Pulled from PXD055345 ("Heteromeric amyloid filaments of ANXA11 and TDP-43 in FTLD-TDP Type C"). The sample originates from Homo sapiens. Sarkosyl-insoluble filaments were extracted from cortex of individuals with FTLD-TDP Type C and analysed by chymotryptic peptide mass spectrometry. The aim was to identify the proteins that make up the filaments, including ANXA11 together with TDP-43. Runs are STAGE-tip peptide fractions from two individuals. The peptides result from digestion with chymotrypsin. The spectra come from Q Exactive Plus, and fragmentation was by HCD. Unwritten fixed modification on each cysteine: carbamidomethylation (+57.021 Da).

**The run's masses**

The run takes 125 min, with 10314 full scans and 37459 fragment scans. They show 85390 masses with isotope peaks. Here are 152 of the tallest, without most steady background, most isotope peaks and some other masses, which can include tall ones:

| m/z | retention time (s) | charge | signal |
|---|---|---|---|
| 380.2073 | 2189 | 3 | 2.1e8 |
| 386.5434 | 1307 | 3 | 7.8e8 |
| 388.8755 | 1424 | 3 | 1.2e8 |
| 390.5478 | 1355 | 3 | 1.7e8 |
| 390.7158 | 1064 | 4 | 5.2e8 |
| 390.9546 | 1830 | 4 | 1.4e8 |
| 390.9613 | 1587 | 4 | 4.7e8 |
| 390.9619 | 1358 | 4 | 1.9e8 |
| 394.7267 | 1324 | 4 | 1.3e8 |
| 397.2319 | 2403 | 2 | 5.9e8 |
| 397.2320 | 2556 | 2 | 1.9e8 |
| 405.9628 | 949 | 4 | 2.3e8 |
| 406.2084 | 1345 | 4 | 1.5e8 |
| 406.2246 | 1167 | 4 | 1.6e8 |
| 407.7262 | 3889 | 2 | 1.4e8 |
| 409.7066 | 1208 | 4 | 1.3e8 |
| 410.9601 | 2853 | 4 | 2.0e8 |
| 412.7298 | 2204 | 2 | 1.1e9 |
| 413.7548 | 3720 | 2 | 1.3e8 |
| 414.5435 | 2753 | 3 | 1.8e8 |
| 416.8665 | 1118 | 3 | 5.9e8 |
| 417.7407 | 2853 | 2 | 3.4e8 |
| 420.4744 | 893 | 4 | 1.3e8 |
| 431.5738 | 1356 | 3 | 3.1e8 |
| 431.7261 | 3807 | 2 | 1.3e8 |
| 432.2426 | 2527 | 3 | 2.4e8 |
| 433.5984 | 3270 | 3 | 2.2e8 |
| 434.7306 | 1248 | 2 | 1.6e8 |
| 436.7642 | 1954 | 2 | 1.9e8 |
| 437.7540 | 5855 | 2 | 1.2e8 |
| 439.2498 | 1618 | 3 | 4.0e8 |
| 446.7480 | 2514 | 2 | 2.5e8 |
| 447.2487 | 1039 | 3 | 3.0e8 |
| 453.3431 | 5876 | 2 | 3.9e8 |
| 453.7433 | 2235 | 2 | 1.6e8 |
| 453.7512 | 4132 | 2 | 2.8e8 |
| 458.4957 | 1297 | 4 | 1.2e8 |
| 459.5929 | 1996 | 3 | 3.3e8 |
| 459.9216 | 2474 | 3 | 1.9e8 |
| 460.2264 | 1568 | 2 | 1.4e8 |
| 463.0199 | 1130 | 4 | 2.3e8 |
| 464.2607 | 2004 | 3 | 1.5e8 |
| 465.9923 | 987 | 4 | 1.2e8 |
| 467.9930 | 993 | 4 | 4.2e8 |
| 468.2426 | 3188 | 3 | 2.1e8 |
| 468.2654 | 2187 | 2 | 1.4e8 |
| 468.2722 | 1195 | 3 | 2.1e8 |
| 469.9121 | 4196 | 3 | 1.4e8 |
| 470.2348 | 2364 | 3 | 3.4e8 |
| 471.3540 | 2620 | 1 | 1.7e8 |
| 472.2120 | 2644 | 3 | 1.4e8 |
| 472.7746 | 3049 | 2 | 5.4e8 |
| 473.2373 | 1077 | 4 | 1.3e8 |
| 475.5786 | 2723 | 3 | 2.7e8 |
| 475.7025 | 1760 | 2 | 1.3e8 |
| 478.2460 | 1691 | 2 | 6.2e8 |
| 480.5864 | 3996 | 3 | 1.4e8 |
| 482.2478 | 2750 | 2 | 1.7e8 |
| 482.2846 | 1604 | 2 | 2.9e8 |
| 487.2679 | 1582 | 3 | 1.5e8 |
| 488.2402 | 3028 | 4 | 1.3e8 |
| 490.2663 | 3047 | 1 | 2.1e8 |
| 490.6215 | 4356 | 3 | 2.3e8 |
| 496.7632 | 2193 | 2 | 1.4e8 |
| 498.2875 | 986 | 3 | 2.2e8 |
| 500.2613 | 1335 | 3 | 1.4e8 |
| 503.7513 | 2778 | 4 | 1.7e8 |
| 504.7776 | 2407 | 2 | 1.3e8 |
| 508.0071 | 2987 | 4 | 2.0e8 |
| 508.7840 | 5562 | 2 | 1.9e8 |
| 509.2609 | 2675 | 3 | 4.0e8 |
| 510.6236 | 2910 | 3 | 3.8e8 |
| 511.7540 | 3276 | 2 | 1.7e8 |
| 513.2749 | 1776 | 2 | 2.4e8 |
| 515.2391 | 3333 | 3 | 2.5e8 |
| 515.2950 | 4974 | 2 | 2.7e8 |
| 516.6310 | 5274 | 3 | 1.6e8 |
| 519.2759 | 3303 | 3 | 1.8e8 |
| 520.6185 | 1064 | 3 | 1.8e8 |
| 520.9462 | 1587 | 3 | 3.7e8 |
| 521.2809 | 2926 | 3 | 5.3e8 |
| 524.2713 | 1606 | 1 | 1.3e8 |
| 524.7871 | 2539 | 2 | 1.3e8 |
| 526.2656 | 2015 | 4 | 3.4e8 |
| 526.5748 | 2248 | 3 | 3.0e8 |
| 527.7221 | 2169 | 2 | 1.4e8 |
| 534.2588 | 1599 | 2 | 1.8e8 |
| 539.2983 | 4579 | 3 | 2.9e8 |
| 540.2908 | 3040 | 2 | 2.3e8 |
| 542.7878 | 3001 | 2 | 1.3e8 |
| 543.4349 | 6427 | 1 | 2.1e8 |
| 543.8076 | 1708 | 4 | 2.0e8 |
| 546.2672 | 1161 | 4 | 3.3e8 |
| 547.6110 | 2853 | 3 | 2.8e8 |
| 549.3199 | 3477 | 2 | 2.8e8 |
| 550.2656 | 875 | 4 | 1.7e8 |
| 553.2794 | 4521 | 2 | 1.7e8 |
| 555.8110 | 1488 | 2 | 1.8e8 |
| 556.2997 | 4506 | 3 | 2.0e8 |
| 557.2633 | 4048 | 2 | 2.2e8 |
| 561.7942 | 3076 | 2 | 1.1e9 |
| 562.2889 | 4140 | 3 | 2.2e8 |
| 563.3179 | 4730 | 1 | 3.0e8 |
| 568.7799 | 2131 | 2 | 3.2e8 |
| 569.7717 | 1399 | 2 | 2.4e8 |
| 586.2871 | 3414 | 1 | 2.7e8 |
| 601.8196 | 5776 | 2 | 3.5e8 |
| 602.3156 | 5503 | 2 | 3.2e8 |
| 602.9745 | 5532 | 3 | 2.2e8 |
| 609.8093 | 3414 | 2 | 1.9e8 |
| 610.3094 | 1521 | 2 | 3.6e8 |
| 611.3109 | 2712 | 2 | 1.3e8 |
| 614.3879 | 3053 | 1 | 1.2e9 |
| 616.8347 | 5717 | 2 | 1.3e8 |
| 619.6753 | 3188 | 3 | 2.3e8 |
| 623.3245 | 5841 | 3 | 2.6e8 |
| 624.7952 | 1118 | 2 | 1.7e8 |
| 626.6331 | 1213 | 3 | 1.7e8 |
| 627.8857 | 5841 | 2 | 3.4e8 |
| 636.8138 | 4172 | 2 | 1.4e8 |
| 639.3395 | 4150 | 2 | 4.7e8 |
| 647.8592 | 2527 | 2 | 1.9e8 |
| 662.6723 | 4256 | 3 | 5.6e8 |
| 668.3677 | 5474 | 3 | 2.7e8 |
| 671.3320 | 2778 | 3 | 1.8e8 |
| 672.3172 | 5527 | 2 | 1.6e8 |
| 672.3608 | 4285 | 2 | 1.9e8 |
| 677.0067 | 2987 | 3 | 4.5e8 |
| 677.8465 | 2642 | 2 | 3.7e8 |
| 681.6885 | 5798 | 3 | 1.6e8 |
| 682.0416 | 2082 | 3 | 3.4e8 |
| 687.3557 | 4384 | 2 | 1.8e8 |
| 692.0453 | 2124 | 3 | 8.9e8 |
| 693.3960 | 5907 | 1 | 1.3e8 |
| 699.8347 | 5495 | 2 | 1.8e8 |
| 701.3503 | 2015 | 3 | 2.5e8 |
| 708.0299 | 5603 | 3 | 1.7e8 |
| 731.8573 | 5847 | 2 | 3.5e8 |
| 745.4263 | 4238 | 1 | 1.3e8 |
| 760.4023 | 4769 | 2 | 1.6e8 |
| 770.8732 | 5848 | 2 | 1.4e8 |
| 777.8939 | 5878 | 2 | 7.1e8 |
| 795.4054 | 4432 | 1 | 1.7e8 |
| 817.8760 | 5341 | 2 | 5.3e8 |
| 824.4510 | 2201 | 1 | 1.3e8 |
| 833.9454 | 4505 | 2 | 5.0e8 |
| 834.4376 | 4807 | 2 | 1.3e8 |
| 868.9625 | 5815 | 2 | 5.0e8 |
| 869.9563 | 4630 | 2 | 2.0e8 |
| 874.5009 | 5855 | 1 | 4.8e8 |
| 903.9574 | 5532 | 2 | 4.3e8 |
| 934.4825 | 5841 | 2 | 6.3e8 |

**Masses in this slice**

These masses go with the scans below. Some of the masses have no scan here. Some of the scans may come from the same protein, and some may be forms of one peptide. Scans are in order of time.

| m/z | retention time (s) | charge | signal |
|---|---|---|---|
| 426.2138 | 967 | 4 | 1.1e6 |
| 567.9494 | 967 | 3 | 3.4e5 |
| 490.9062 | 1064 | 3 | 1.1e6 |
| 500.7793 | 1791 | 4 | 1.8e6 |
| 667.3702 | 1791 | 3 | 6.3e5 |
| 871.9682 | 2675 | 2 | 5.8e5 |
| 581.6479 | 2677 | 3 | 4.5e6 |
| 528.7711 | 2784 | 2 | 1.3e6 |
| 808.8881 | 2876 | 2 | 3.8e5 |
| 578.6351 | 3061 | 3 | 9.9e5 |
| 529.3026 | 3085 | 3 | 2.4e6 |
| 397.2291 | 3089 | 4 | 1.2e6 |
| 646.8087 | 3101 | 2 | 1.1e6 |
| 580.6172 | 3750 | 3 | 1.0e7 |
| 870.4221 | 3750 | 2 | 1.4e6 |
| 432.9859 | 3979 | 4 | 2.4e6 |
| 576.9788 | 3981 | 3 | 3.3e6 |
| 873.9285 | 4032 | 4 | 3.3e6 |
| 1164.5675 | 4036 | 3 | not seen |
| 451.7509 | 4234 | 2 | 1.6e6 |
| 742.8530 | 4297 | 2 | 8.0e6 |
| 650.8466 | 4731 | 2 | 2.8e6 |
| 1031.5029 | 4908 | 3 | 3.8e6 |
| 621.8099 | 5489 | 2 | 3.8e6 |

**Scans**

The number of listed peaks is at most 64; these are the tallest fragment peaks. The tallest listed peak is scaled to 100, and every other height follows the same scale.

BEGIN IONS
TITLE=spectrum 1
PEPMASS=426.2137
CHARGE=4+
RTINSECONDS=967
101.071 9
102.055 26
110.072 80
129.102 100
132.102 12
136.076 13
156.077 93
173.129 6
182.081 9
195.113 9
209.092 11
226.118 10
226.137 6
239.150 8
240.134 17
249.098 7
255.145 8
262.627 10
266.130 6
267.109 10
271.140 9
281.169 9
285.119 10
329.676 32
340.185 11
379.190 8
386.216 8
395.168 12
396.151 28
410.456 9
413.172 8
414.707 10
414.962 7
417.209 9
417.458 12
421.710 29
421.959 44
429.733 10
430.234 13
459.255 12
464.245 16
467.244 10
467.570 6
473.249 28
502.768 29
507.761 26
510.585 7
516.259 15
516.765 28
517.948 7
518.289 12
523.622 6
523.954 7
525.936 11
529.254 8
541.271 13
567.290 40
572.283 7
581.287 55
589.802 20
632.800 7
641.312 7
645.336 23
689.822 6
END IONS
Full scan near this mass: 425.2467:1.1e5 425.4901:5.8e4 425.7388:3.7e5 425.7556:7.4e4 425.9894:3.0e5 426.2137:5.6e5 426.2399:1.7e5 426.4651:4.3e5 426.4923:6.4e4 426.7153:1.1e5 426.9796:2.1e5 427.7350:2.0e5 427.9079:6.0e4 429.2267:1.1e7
Marked peaks: 156.08 [y1+], 285.12 [y2+], 541.27 [y4+], 271.14 [y4++], 329.68 [b5++], 386.22 [b6++], 429.73 [b7++], 473.25 [b8++], 516.77 [b9++], 581.29 [b10++], 645.34 [b11++], 516.26 [b13+++], 267.11 [y2-H2O+], 395.17 [y3-H2O+], 396.15 [y3-NH3+], 262.63 [y4-NH3++], 239.15 [b2-NH3+], 641.31 [b5-NH3+], 464.25 [b8-H2O++], 507.76 [b9-H2O++], 572.28 [b10-H2O++], 421.71 [prec-H2O++++], 421.96 [prec-NH3++++], 101.07 [imm Q], 102.06 [imm E], 110.07 [imm H]
Top hit: VRMRDLSSSEKQEH
Confidence: almost certain
Protein: Dynactin subunit 1 (DCTN1, Q14203)

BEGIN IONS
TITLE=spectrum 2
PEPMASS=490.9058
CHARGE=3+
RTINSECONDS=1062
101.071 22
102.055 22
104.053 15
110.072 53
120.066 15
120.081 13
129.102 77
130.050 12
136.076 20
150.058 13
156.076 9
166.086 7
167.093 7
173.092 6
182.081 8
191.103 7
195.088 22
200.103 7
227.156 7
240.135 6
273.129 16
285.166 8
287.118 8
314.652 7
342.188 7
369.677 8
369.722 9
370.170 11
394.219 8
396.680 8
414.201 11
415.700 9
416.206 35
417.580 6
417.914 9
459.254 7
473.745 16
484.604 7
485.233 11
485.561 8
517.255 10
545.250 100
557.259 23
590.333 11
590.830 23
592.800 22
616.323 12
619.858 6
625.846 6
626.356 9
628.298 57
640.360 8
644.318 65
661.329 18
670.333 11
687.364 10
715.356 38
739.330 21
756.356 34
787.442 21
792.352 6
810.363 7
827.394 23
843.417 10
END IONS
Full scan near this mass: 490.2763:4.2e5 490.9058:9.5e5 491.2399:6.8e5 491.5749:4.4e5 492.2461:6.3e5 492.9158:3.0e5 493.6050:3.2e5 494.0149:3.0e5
Marked peaks: 150.06 [y1+], 287.12 [y2+], 557.26 [y4+], 628.30 [y5+], 314.65 [y5++], 756.36 [y6+], 827.39 [y7+], 414.20 [y7++], 285.17 [b2+], 416.21 [b3+], 545.25 [b4+], 273.13 [b4++], 644.32 [b5+], 715.36 [b6+], 843.42 [b7+], 592.80 [b10++], 661.33 [b11++], 739.33 [y6-NH3+], 370.17 [y6-NH3++], 810.36 [y7-NH3+], 517.26 [a4+], 616.32 [a5+], 687.36 [a6+], 485.23 [prec-NH3+++], 200.10 [int(AQ)], 342.19 [int(ANR)], 101.07 [imm Q], 102.06 [imm E], 104.05 [imm M], 110.07 [imm H]
Top hit: RQMEVAQANRHM
Confidence: almost certain
Protein: Dynactin subunit 1 (DCTN1, Q14203)

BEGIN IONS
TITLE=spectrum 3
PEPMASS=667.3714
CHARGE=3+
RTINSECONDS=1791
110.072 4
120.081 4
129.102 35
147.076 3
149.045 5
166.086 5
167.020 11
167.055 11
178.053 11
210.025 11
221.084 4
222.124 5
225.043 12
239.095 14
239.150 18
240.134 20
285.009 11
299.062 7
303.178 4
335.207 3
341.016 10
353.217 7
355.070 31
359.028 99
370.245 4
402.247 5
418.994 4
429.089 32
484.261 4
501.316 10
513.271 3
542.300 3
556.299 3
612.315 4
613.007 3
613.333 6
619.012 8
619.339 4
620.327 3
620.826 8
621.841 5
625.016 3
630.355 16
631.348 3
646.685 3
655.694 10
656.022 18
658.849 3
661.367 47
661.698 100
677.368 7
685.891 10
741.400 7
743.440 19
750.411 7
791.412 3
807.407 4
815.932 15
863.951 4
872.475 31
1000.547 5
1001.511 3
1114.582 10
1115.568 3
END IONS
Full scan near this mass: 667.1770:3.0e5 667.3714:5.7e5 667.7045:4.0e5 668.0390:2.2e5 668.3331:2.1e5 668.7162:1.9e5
Marked peaks: 147.08 [y1+], 303.18 [y2+], 402.25 [y3+], 501.32 [y4+], 630.36 [y5+], 743.44 [y6+], 872.48 [y7+], 1114.58 [y9+], 621.84 [y10++], 685.89 [y11++], 815.93 [y13++], 370.25 [b3+], 613.33 [y5-NH3+], 863.95 [y14-NH3++], 239.15 [b2-H2O+], 240.13 [b2-NH3+], 120.08 [b2-H2O++], 353.22 [b3-NH3+], 484.26 [b4-NH3+], 612.32 [b5-H2O+], 741.40 [b6-NH3+], 556.30 [b9-NH3++], 620.33 [b10-H2O++], 620.83 [b10-NH3++], 677.37 [b11-NH3++], 791.41 [b13-NH3++], 661.37 [prec-H2O+++], 661.70 [prec-NH3+++], 1000.55 [prec++]
Top hit: QKLMEKKNQELEVVRQ
Confidence: almost certain
Protein: Dynactin subunit 1 (DCTN1, Q14203)

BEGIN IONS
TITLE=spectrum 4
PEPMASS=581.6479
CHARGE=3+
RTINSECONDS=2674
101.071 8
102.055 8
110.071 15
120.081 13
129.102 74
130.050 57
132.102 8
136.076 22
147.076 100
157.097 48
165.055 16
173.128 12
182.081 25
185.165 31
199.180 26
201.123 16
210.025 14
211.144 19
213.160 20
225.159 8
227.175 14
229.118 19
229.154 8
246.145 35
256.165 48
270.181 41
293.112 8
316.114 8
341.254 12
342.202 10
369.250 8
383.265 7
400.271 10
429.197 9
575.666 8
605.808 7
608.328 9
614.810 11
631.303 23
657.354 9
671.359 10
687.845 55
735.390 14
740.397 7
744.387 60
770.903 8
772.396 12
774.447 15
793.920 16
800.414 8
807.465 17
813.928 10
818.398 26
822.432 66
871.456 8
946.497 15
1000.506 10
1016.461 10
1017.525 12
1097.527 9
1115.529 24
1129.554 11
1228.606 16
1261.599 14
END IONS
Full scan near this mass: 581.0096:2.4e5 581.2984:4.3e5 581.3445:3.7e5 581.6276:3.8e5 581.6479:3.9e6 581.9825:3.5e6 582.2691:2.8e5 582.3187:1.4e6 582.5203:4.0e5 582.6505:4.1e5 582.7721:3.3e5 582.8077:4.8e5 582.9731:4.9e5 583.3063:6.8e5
Marked peaks: 147.08 [y1+], 246.15 [y2+], 818.40 [y8+], 946.50 [y9+], 1017.53 [y10+], 1261.60 [y12+], 631.30 [y12++], 687.85 [y13++], 744.39 [y14++], 793.92 [y15++], 822.43 [y16++], 157.10 [b2+], 256.17 [b3+], 369.25 [b4+], 130.05 [y1-NH3+], 229.12 [y2-NH3+], 1000.51 [y10-NH3+], 1129.55 [y11-NH3+], 740.40 [b15-H2O++], 129.10 [a2+], 341.25 [a4+], 173.13 [int(TV-CO)], 185.17 [int(VI-CO)], 199.18 [int(IL-CO)], 201.12 [int(TV)], 213.16 [int(VI)], 227.18 [int(IL)], 270.18 [int(GVI)], 316.11 [int(DEA)], 342.20 [int(ILD)], 383.27 [int(GVIL)], 429.20 [int(LDEA)], 101.07 [imm Q], 102.06 [imm E]
Top hit: VGVILDEAKGKNDGTVQ
Confidence: almost certain
Protein: Dynactin subunit 1 (DCTN1, Q14203)

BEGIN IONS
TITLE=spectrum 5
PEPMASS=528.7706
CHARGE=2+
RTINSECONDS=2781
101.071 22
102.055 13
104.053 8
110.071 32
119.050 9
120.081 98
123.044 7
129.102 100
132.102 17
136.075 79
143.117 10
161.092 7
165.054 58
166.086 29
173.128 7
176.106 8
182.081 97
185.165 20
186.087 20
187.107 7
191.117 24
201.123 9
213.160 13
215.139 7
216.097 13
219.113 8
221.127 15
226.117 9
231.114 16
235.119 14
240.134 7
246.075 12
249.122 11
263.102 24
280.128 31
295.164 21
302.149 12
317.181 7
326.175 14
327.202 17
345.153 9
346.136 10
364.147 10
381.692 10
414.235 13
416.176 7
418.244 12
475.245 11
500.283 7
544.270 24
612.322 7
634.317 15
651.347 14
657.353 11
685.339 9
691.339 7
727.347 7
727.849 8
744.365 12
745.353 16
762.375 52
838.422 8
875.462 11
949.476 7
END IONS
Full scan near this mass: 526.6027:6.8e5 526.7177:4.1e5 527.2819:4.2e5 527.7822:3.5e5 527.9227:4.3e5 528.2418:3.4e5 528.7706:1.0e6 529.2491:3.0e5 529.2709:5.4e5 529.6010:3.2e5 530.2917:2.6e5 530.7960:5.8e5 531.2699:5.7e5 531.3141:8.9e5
Marked peaks: 182.08 [y1+], 295.16 [y2+], 838.42 [y7+], 219.11 [b2+], 418.24 [b4+], 634.32 [b6+], 762.38 [b7+], 381.69 [b7++], 875.46 [b8+], 744.37 [b7-H2O+], 745.35 [b7-NH3+], 191.12 [a2+], 416.18 [int(ASEQ)], 101.07 [imm Q], 102.06 [imm E], 120.08 [imm F], 136.08 [imm Y]
Top hit: AFKASEQIY
Confidence: highly likely
Protein: Dynactin subunit 1 (DCTN1, Q14203)

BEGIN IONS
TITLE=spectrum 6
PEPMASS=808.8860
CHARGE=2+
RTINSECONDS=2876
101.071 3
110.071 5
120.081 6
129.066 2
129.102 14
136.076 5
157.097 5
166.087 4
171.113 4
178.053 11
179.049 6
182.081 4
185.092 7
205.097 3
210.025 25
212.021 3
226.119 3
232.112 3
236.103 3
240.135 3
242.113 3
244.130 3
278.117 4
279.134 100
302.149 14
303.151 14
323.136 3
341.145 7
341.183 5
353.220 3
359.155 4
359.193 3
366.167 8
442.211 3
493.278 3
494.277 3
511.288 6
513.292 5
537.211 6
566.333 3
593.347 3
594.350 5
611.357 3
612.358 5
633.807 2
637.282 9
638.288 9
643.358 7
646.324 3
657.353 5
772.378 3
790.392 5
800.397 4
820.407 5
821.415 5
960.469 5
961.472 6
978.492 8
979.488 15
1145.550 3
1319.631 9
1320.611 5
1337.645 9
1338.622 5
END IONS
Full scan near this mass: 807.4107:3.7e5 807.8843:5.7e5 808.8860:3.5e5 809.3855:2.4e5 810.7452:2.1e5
Marked peaks: 182.08 [y1+], 279.13 [y2+], 366.17 [y3+], 637.28 [y6+], 657.35 [b6+], 820.41 [b7+], 978.49 [b9+], 960.47 [b9-H2O+], 961.47 [b9-NH3+], 1145.55 [b11-NH3+], 1319.63 [b13-NH3+], 359.16 [int(PSSS)], 101.07 [imm Q], 136.08 [imm Y], 638.29 [y6+ iso1], 821.42 [b7+ iso1], 979.49 [b9+ iso1]
Top hit: KASEQIYGTPSSSPY picked at isotope +2
Confidence: highly likely
Protein: Dynactin subunit 1 (DCTN1, Q14203)

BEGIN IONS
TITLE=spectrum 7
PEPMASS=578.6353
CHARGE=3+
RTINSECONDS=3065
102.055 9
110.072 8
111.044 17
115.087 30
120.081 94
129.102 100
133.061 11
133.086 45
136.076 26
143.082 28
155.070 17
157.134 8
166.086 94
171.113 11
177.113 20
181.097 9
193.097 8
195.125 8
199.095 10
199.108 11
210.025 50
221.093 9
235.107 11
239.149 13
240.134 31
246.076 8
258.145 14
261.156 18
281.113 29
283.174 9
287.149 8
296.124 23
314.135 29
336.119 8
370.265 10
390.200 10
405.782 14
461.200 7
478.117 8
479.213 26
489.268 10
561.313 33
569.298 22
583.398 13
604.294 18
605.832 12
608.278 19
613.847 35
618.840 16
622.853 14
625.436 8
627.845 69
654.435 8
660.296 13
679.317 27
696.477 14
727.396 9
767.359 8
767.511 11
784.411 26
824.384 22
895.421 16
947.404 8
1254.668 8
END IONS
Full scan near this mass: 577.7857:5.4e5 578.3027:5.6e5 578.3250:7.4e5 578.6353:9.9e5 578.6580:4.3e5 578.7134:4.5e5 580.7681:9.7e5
Marked peaks: 166.09 [y1+], 281.11 [y2+], 479.21 [y4+], 258.15 [b2+], 1254.67 [b12+], 627.85 [b12++], 784.41 [b15++], 461.20 [y4-H2O+], 240.13 [b2-H2O+], 569.30 [b11-H2O++], 618.84 [b12-H2O++], 296.12 [int(PTD-H2O)], 314.14 [int(PTD)], 102.06 [imm E], 120.08 [imm F]
Top hit: KETVSQRPGATVPTDF picked at isotope +1
Confidence: highly likely
Protein: Dynactin subunit 1 (DCTN1, Q14203)

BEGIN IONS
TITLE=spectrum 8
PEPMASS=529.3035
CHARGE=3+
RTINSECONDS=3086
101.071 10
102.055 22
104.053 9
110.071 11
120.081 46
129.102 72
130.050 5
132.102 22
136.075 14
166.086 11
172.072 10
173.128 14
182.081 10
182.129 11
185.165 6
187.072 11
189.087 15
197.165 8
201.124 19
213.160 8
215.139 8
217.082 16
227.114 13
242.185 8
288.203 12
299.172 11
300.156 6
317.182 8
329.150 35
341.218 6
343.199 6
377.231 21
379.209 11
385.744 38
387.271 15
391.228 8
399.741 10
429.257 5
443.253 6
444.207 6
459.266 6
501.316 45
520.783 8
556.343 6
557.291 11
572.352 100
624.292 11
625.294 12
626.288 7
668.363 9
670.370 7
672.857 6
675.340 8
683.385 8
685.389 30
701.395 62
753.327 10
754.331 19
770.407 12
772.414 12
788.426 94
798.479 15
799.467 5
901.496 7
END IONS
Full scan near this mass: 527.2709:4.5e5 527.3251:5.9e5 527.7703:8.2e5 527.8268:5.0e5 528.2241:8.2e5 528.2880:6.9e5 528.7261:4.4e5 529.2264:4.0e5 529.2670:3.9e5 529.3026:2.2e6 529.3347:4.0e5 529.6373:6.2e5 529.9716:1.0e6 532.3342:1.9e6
Marked peaks: 132.10 [y1+], 288.20 [y2+], 387.27 [y3+], 501.32 [y4+], 572.35 [y5+], 701.40 [y6+], 788.43 [y7+], 901.50 [y8+], 672.86 [y12++], 242.19 [b2+], 556.34 [b5+], 685.39 [b6+], 343.20 [b6++], 798.48 [b7+], 399.74 [b7++], 443.25 [b8++], 683.39 [y6-H2O+], 770.41 [y7-H2O+], 668.36 [b6-NH3+], 391.23 [b7-NH3++], 173.13 [int(LS-CO)], 187.07 [int(GE)], 189.09 [int(SE-CO)], 201.12 [int(LS)], 217.08 [int(SE)], 444.21 [int(KGEE)], 102.06 [imm E]
Top hit: KIKGEELSEANVRL
Confidence: almost certain
Protein: Dynactin subunit 1 (DCTN1, Q14203)

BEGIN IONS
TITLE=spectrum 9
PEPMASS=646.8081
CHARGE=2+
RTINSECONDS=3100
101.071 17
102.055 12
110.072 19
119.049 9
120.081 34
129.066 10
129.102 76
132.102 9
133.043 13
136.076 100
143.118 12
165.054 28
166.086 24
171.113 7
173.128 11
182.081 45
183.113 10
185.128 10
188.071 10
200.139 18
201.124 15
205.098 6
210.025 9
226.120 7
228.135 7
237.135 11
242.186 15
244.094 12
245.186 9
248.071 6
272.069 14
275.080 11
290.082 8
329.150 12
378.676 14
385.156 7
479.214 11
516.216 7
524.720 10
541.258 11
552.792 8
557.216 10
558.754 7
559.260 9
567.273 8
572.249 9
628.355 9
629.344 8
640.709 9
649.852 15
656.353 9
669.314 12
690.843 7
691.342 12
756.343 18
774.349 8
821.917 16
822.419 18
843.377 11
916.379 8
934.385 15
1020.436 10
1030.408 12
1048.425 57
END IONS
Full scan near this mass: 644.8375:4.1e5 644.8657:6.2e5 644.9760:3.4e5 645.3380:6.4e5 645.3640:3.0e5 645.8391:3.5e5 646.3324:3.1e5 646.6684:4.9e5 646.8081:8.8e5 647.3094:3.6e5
Marked peaks: 132.10 [y1+], 245.19 [y2+], 290.08 [b2+], 559.26 [b4+], 774.35 [b6+], 934.39 [b7+], 1048.43 [b8+], 524.72 [b8++], 272.07 [b2-H2O+], 385.16 [b3-H2O+], 541.26 [b4-H2O+], 669.31 [b5-H2O+], 756.34 [b6-H2O+], 378.68 [b6-H2O++], 916.38 [b7-H2O+], 1030.41 [b8-H2O+], 572.25 [b9-H2O++], 102.06 [a1+], 1020.44 [a8+], 101.07 [imm Q], 133.04 [imm C(cam)]
Top hit: ECLRQSCNIL
Confidence: almost certain
Protein: Dynactin subunit 1 (DCTN1, Q14203)

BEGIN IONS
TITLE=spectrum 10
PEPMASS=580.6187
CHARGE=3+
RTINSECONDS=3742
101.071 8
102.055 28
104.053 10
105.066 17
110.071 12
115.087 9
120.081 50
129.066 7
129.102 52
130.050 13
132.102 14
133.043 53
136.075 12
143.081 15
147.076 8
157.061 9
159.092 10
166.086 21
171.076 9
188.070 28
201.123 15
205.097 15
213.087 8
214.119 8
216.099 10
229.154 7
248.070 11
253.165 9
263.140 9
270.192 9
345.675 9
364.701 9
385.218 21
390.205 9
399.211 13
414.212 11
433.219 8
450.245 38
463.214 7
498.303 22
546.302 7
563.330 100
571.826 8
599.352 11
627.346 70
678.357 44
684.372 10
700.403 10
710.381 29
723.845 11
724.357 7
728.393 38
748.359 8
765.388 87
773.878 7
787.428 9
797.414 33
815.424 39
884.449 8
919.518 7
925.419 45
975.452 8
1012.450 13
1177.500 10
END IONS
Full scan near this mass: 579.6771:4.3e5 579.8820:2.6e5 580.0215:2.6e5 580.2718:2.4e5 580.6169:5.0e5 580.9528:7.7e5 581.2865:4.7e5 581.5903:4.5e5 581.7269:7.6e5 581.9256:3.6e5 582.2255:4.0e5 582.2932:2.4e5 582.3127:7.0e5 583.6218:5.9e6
Marked peaks: 166.09 [y1+], 450.25 [y3+], 563.33 [y4+], 678.36 [y5+], 765.39 [y6+], 925.42 [y7+], 463.21 [y7++], 1012.45 [y8+], 270.19 [b2+], 385.22 [b3+], 498.30 [b4+], 627.35 [b5+], 728.39 [b6+], 364.70 [b6++], 815.42 [b7+], 975.45 [b8+], 433.22 [y3-NH3+], 546.30 [y4-NH3+], 748.36 [y6-NH3+], 253.17 [b2-NH3+], 710.38 [b6-H2O+], 797.41 [b7-H2O+], 399.21 [b7-H2O++], 599.35 [a5+], 787.43 [a7+], 248.07 [int(SC)], 101.07 [imm Q], 102.06 [imm E], 120.08 [imm F], 133.04 [imm C(cam)]
Top hit: LRDLETSCSDIRQF
Confidence: almost certain
Protein: Dynactin subunit 1 (DCTN1, Q14203)

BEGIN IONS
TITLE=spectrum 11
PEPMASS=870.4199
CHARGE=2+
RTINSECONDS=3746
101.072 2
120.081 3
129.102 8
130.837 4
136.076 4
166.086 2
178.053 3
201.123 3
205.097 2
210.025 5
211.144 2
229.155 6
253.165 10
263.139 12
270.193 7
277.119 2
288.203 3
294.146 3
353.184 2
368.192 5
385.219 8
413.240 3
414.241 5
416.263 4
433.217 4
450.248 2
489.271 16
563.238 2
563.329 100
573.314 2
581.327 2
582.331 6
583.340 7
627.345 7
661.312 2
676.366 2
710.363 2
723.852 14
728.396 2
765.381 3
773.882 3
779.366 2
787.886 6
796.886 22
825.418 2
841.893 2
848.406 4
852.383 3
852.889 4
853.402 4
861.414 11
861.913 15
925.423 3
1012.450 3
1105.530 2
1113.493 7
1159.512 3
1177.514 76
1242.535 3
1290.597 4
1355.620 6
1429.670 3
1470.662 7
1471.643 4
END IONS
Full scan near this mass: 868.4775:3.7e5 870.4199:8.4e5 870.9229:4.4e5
Same neutral mass as scan 10, in a different charge state and at about the same time. Recurring here: scan 10's b5+, b6+, y1+, y3+, y4+, y6+, y7+ and y8+.
Marked peaks: 166.09 [y1+], 294.15 [y2+], 450.25 [y3+], 563.33 [y4+], 765.38 [y6+], 925.42 [y7+], 1012.45 [y8+], 1113.49 [y9+], 1242.54 [y10+], 1355.62 [y11+], 1470.66 [y12+], 270.19 [b2+], 385.22 [b3+], 627.35 [b5+], 728.40 [b6+], 1177.51 [b10+], 1290.60 [b11+], 723.85 [b12++], 787.89 [b13++], 277.12 [y2-NH3+], 433.22 [y3-NH3+], 253.17 [b2-NH3+], 368.19 [b3-NH3+], 1159.51 [b10-H2O+], 1429.67 [b12-NH3+], 779.37 [b13-NH3++], 861.41 [prec-H2O++], 861.91 [prec-NH3++], 101.07 [imm Q], 120.08 [imm F]
Top hit: LRDLETSCSDIRQF
Confidence: almost certain
Protein: Dynactin subunit 1 (DCTN1, Q14203)

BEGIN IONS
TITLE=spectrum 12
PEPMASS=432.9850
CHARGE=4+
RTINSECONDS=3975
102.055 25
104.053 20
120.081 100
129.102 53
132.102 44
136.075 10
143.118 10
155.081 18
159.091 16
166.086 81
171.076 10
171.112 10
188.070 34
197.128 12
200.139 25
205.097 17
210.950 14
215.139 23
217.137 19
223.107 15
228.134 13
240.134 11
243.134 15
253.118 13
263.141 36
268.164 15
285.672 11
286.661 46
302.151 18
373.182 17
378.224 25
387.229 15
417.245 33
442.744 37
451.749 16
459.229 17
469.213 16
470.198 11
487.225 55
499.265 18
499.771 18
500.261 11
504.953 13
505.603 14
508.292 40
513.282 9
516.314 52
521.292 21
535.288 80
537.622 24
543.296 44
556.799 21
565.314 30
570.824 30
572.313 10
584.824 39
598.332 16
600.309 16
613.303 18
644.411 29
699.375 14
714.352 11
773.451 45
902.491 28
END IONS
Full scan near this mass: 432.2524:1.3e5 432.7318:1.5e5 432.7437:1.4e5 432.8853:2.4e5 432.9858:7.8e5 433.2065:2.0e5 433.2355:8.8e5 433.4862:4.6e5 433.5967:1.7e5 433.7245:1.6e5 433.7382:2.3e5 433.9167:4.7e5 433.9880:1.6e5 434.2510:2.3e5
Marked peaks: 132.10 [y1+], 417.25 [y3+], 516.31 [y4+], 644.41 [y5+], 773.45 [y6+], 387.23 [y6++], 902.49 [y7+], 451.75 [y7++], 508.29 [y8++], 565.31 [y9++], 504.95 [y12+++], 543.30 [y13+++], 373.18 [b3+], 487.23 [b4+], 600.31 [b5+], 714.35 [b6+], 243.13 [y2-H2O+], 378.22 [y6-H2O++], 442.74 [y7-H2O++], 556.80 [y9-NH3++], 469.21 [b4-H2O+], 470.20 [b4-NH3+], 459.23 [a4+], 572.31 [a5+], 499.27 [int(DRNL)], 102.06 [imm E]
Top hit: TDRNLNLEEKVREL
Confidence: almost certain
Protein: Dynactin subunit 1 (DCTN1, Q14203)

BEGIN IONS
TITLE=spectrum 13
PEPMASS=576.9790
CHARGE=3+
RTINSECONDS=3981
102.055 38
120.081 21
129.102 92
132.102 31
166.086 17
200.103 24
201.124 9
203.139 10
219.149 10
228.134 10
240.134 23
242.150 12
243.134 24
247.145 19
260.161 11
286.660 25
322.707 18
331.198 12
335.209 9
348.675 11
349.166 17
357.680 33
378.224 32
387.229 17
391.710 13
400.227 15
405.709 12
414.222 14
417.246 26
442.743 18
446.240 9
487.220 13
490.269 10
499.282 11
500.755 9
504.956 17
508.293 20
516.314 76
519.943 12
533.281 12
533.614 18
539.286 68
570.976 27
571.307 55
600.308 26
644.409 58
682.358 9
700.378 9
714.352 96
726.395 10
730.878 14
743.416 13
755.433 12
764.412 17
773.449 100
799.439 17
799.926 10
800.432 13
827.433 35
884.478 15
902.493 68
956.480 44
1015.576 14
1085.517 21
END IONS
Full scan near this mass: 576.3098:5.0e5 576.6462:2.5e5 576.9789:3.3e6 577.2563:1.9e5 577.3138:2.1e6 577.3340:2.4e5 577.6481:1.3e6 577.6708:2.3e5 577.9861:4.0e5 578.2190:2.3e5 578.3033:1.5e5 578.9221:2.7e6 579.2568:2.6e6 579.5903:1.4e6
Same neutral mass as scan 12, in a different charge state and at about the same time. Recurring here: scan 12's y3+, y4+, y5+, y6+, y6++, y7+, y8++ and y12+++.
Marked peaks: 132.10 [y1+], 417.25 [y3+], 516.31 [y4+], 644.41 [y5+], 322.71 [y5++], 773.45 [y6+], 387.23 [y6++], 902.49 [y7+], 1015.58 [y8+], 508.29 [y8++], 504.96 [y12+++], 487.22 [b4+], 600.31 [b5+], 714.35 [b6+], 357.68 [b6++], 827.43 [b7+], 414.22 [b7++], 956.48 [b8+], 1085.52 [b9+], 243.13 [y2-H2O+], 499.28 [y4-NH3+], 755.43 [y6-H2O+], 378.22 [y6-H2O++], 884.48 [y7-H2O+], 442.74 [y7-H2O++], 348.68 [b6-H2O++], 349.17 [b6-NH3++], 405.71 [b7-NH3++], 799.44 [a7+], 570.98 [prec-H2O+++], 571.31 [prec-NH3+++], 228.13 [int(NL)], 102.06 [imm E]
Top hit: TDRNLNLEEKVREL
Confidence: almost certain
Protein: Dynactin subunit 1 (DCTN1, Q14203)

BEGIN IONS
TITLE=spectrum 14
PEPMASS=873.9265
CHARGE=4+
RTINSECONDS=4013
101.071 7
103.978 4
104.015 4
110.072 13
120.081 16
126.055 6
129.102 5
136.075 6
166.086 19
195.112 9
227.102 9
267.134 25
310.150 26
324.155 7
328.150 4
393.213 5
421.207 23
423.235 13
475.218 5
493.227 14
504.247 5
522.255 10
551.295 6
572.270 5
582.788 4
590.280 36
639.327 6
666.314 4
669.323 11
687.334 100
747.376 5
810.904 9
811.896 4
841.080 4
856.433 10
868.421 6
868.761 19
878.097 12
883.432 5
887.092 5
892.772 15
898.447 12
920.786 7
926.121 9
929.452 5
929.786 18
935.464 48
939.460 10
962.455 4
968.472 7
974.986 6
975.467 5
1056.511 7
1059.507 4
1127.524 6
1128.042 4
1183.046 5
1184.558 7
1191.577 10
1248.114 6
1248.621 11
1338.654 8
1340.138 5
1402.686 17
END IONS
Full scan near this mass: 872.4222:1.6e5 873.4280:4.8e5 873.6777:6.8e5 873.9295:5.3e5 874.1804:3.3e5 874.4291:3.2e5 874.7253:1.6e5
Marked peaks: 166.09 [y1+], 267.13 [y2+], 493.23 [y4+], 590.28 [y5+], 687.33 [y6+], 310.15 [b3+], 423.24 [b4+], 551.30 [b5+], 666.31 [b6+], 582.79 [b10++], 639.33 [b11++], 810.90 [b14++], 939.46 [b16++], 974.99 [b17++], 1338.65 [b23++], 892.77 [b23+++], 1402.69 [b24++], 935.46 [b24+++], 475.22 [y4-H2O+], 572.27 [y5-H2O+], 669.32 [y6-H2O+], 747.38 [b7-H2O+], 1059.51 [b19-NH3++], 195.11 [int(PP)], 227.10 [int(PE)], 324.16 [int(PPE)], 328.15 [int(PET)], 421.21 [int(PPPE)], 522.26 [int(PPPET)], 101.07 [imm Q], 110.07 [imm H], 120.08 [imm F]
Top hit: TAHLQDVNRELTNQQEASVERQQQPPPETF picked at isotope +2
Confidence: highly likely
Protein: Dynactin subunit 1 (DCTN1, Q14203)

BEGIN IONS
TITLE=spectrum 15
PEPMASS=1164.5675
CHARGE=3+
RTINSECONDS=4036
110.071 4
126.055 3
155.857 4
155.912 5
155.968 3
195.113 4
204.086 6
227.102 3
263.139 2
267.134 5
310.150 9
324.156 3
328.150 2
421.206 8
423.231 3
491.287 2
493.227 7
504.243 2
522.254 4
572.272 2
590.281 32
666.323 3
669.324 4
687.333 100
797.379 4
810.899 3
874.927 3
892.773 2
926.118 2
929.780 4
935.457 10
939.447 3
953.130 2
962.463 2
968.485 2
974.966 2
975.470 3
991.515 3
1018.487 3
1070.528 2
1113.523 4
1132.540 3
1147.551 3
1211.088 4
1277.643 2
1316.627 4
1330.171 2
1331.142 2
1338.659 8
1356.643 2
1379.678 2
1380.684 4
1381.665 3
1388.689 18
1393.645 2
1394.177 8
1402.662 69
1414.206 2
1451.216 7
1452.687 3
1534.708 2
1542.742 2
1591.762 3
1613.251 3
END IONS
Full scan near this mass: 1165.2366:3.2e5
Marked peaks: 267.13 [y2+], 493.23 [y4+], 590.28 [y5+], 687.33 [y6+], 1356.64 [y11+], 1542.74 [y13+], 1534.71 [y26++], 310.15 [b3+], 423.23 [b4+], 666.32 [b6+], 1277.64 [b11+], 810.90 [b14++], 874.93 [b15++], 939.45 [b16++], 974.97 [b17++], 1018.49 [b18++], 1132.54 [b20++], 1338.66 [b23++], 1402.66 [b24++], 1451.22 [b25++], 572.27 [y5-H2O+], 669.32 [y6-H2O+], 797.38 [y7-H2O+], 1147.55 [b10-NH3+], 1393.65 [b24-H2O++], 1394.18 [b24-NH3++], 195.11 [int(PP)], 227.10 [int(PE)], 324.16 [int(PPE)], 328.15 [int(PET)], 421.21 [int(PPPE)], 522.25 [int(PPPET)], 110.07 [imm H], 975.47 [b17++ iso1]
Top hit: TAHLQDVNRELTNQQEASVERQQQPPPETF picked at isotope +1
Confidence: almost certain
Protein: Dynactin subunit 1 (DCTN1, Q14203)

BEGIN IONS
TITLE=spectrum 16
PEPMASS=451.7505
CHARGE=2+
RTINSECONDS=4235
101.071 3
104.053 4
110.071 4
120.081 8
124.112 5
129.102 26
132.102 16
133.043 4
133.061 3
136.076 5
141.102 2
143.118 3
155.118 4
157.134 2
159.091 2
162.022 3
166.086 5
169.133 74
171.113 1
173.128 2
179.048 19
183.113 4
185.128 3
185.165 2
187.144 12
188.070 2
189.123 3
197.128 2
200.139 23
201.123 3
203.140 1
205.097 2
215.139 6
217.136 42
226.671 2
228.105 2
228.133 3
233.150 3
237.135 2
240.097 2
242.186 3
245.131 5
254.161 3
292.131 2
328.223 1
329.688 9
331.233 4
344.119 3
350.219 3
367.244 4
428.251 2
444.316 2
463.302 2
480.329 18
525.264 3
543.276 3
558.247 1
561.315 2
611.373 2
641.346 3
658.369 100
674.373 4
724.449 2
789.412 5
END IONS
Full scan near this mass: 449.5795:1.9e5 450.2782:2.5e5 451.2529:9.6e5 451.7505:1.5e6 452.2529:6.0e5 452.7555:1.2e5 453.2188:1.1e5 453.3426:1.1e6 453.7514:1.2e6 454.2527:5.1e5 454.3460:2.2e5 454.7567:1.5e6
Marked peaks: 179.05 [y1+], 292.13 [y2+], 561.32 [y4+], 658.37 [y5+], 329.69 [y5++], 789.41 [y6+], 245.13 [b2+], 611.37 [b5+], 724.45 [b6+], 641.35 [y5-NH3+], 217.14 [a2+], 367.24 [int(PRL)], 480.33 [int(PRLI)], 104.05 [imm M], 133.04 [imm C(cam)]
Top hit: LMPRLIC
Confidence: almost certain
Protein: Dynactin subunit 1 (DCTN1, Q14203)

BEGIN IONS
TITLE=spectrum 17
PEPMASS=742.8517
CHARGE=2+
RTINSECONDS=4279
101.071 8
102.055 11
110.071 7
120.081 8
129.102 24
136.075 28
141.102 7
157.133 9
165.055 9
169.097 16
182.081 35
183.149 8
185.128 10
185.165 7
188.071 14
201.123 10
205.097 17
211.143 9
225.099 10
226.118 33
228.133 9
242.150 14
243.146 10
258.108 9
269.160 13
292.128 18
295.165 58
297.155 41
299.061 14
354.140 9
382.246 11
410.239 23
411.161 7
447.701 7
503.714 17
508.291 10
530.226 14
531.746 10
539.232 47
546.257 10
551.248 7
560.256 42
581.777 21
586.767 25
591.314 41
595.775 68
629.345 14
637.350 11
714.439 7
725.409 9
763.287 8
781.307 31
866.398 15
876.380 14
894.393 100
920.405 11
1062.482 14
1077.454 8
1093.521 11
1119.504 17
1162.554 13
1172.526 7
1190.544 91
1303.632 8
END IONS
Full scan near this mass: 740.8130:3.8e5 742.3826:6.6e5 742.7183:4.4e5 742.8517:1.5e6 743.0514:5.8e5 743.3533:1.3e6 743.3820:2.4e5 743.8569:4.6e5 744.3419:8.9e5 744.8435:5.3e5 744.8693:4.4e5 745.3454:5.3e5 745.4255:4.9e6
Marked peaks: 182.08 [y1+], 295.17 [y2+], 591.31 [y6+], 225.10 [b2+], 354.14 [b3+], 411.16 [b4+], 781.31 [b8+], 894.39 [b9+], 447.70 [b9++], 1062.48 [b11+], 531.75 [b11++], 1119.50 [b12+], 560.26 [b12++], 1190.54 [b13+], 595.78 [b13++], 1303.63 [b14+], 876.38 [b9-H2O+], 551.25 [b12-H2O++], 1172.53 [b13-H2O+], 586.77 [b13-H2O++], 866.40 [a9+], 1162.55 [a13+], 141.10 [int(PA-CO)], 157.13 [int(AL-CO)], 169.10 [int(PA)], 183.15 [int(LP-CO)], 185.13 [int(AL)], 211.14 [int(LP)], 226.12 [int(PAG)], 242.15 [int(GAL)], 297.16 [int(PAGA)], 410.24 [int(PAGAL)], 102.06 [imm E], 110.07 [imm H], 136.08 [imm Y]
Top hit: SHEGPGSELPAGALY
Confidence: almost certain
Protein: Dynactin subunit 1 (DCTN1, Q14203)

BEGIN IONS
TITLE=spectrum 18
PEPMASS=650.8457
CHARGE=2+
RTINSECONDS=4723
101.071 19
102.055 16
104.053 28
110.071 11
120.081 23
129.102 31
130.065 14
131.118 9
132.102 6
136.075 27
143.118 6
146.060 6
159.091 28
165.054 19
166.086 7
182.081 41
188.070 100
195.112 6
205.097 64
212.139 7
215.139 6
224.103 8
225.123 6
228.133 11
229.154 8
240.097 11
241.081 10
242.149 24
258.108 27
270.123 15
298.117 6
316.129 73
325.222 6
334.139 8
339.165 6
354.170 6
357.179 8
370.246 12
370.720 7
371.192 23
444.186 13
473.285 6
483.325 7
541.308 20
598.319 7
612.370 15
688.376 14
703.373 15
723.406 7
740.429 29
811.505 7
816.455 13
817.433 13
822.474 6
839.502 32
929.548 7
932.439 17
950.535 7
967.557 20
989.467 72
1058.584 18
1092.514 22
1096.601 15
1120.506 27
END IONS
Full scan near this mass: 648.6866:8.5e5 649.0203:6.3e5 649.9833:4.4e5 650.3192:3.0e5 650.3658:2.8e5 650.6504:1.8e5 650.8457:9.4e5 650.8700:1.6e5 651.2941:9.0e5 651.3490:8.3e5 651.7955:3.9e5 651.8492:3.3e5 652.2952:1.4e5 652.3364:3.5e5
Marked peaks: 205.10 [y1+], 334.14 [y2+], 370.25 [b3+], 483.33 [b4+], 612.37 [b5+], 740.43 [b6+], 370.72 [b6++], 839.50 [b7+], 967.56 [b8+], 1096.60 [b9+], 316.13 [y2-H2O+], 444.19 [y3-H2O+], 723.41 [b6-NH3+], 822.47 [b7-NH3+], 950.54 [b8-NH3+], 811.51 [a7+], 339.17 [int(EQV-H2O)], 357.18 [int(EQV)], 371.19 [int(QLE)], 101.07 [imm Q], 102.06 [imm E], 159.09 [imm W]
Top hit: KIQLEQVQEW
Confidence: almost certain
Protein: Dynactin subunit 1 (DCTN1, Q14203)

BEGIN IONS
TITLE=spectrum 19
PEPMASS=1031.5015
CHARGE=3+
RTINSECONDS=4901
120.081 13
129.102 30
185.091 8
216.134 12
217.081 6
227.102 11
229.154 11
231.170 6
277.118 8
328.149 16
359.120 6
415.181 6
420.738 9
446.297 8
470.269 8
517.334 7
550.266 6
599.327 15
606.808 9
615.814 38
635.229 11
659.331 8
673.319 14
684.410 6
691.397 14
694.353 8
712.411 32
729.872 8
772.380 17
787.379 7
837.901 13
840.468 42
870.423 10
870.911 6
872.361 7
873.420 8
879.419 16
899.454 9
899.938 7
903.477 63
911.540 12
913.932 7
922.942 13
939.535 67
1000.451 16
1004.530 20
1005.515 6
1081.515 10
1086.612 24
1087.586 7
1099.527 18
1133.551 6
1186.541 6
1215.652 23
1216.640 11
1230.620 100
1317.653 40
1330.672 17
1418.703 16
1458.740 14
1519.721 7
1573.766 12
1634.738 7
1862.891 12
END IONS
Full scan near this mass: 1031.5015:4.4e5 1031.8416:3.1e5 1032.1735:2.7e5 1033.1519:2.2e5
Marked peaks: 231.17 [y2+], 446.30 [y4+], 517.33 [y5+], 691.40 [y7+], 903.48 [y9+], 1004.53 [y10+], 1230.62 [y12+], 615.81 [y12++], 1317.65 [y13+], 659.33 [y13++], 1418.70 [y14+], 599.33 [b5+], 712.41 [b6+], 840.47 [b7+], 420.74 [b7++], 939.54 [b8+], 470.27 [b8++], 1086.61 [b9+], 1215.65 [b10+], 1330.67 [b11+], 694.35 [b12++], 1458.74 [b13+], 729.87 [b13++], 1573.77 [b14+], 787.38 [b14++], 837.90 [b15++], 1862.89 [b17+], 606.81 [y12-H2O++], 120.08 [b2-NH3++], 879.42 [b16-H2O++], 922.94 [b17-H2O++], 684.41 [a6+], 911.54 [a8+], 185.09 [int(SP)], 216.13 [int(SK)], 217.08 [int(DT)], 227.10 [int(PE)], 277.12 [int(FE)], 328.15 [int(PET)], 359.12 [int(DGAD)], 415.18 [int(TSPE)]
Top hit: VRQSQIQVFEDGADTTSPETPDSSASKVL
Confidence: almost certain
Protein: Dynactin subunit 1 (DCTN1, Q14203)

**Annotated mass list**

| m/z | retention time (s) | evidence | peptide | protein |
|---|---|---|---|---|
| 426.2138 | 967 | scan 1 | VRMRDLSSSEKQEH | DCTN1 |
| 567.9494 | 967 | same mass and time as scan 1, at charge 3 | VRMRDLSSSEKQEH | DCTN1 |
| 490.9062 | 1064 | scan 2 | RQMEVAQANRHM | DCTN1 |
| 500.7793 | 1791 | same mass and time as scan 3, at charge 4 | QKLMEKKNQELEVVRQ | DCTN1 |
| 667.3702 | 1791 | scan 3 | QKLMEKKNQELEVVRQ | DCTN1 |
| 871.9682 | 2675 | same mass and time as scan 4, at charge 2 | VGVILDEAKGKNDGTVQ | DCTN1 |
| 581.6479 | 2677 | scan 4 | VGVILDEAKGKNDGTVQ | DCTN1 |
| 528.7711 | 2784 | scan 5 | AFKASEQIY | DCTN1 |
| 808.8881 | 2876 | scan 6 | KASEQIYGTPSSSPY picked at isotope +2 | DCTN1 |
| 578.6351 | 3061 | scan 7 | KETVSQRPGATVPTDF picked at isotope +1 | DCTN1 |
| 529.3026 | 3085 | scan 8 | KIKGEELSEANVRL | DCTN1 |
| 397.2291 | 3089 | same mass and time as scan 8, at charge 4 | KIKGEELSEANVRL | DCTN1 |
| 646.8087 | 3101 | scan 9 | ECLRQSCNIL | DCTN1 |
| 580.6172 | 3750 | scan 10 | LRDLETSCSDIRQF | DCTN1 |
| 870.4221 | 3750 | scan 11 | LRDLETSCSDIRQF | DCTN1 |
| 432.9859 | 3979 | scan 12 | TDRNLNLEEKVREL | DCTN1 |
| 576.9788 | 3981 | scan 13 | TDRNLNLEEKVREL | DCTN1 |
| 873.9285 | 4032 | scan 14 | TAHLQDVNRELTNQQEASVERQQQPPPETF picked at isotope +2 | DCTN1 |
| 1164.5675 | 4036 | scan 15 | TAHLQDVNRELTNQQEASVERQQQPPPETF picked at isotope +1 | DCTN1 |
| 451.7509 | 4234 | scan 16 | LMPRLIC | DCTN1 |
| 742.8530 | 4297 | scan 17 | SHEGPGSELPAGALY | DCTN1 |
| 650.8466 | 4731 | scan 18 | KIQLEQVQEW | DCTN1 |
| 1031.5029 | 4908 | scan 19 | VRQSQIQVFEDGADTTSPETPDSSASKVL | DCTN1 |
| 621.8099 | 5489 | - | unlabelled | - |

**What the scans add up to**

- Scans 1, 2, 3, 4, 5, 6, 7, 8, 9, 10, 11, 12, 13, 14, 15, 16, 17, 18 and 19: 16 peptides of Dynactin subunit 1 (DCTN1, Q14203). These scans cover residues 58-74, 89-117, 252-261, 375-388, 392-407, 444-457, 524-553, 574-585, 611-617, 784-797, 870-896, 960-973, 1135-1149 and 1208-1223 of its 1278 residues.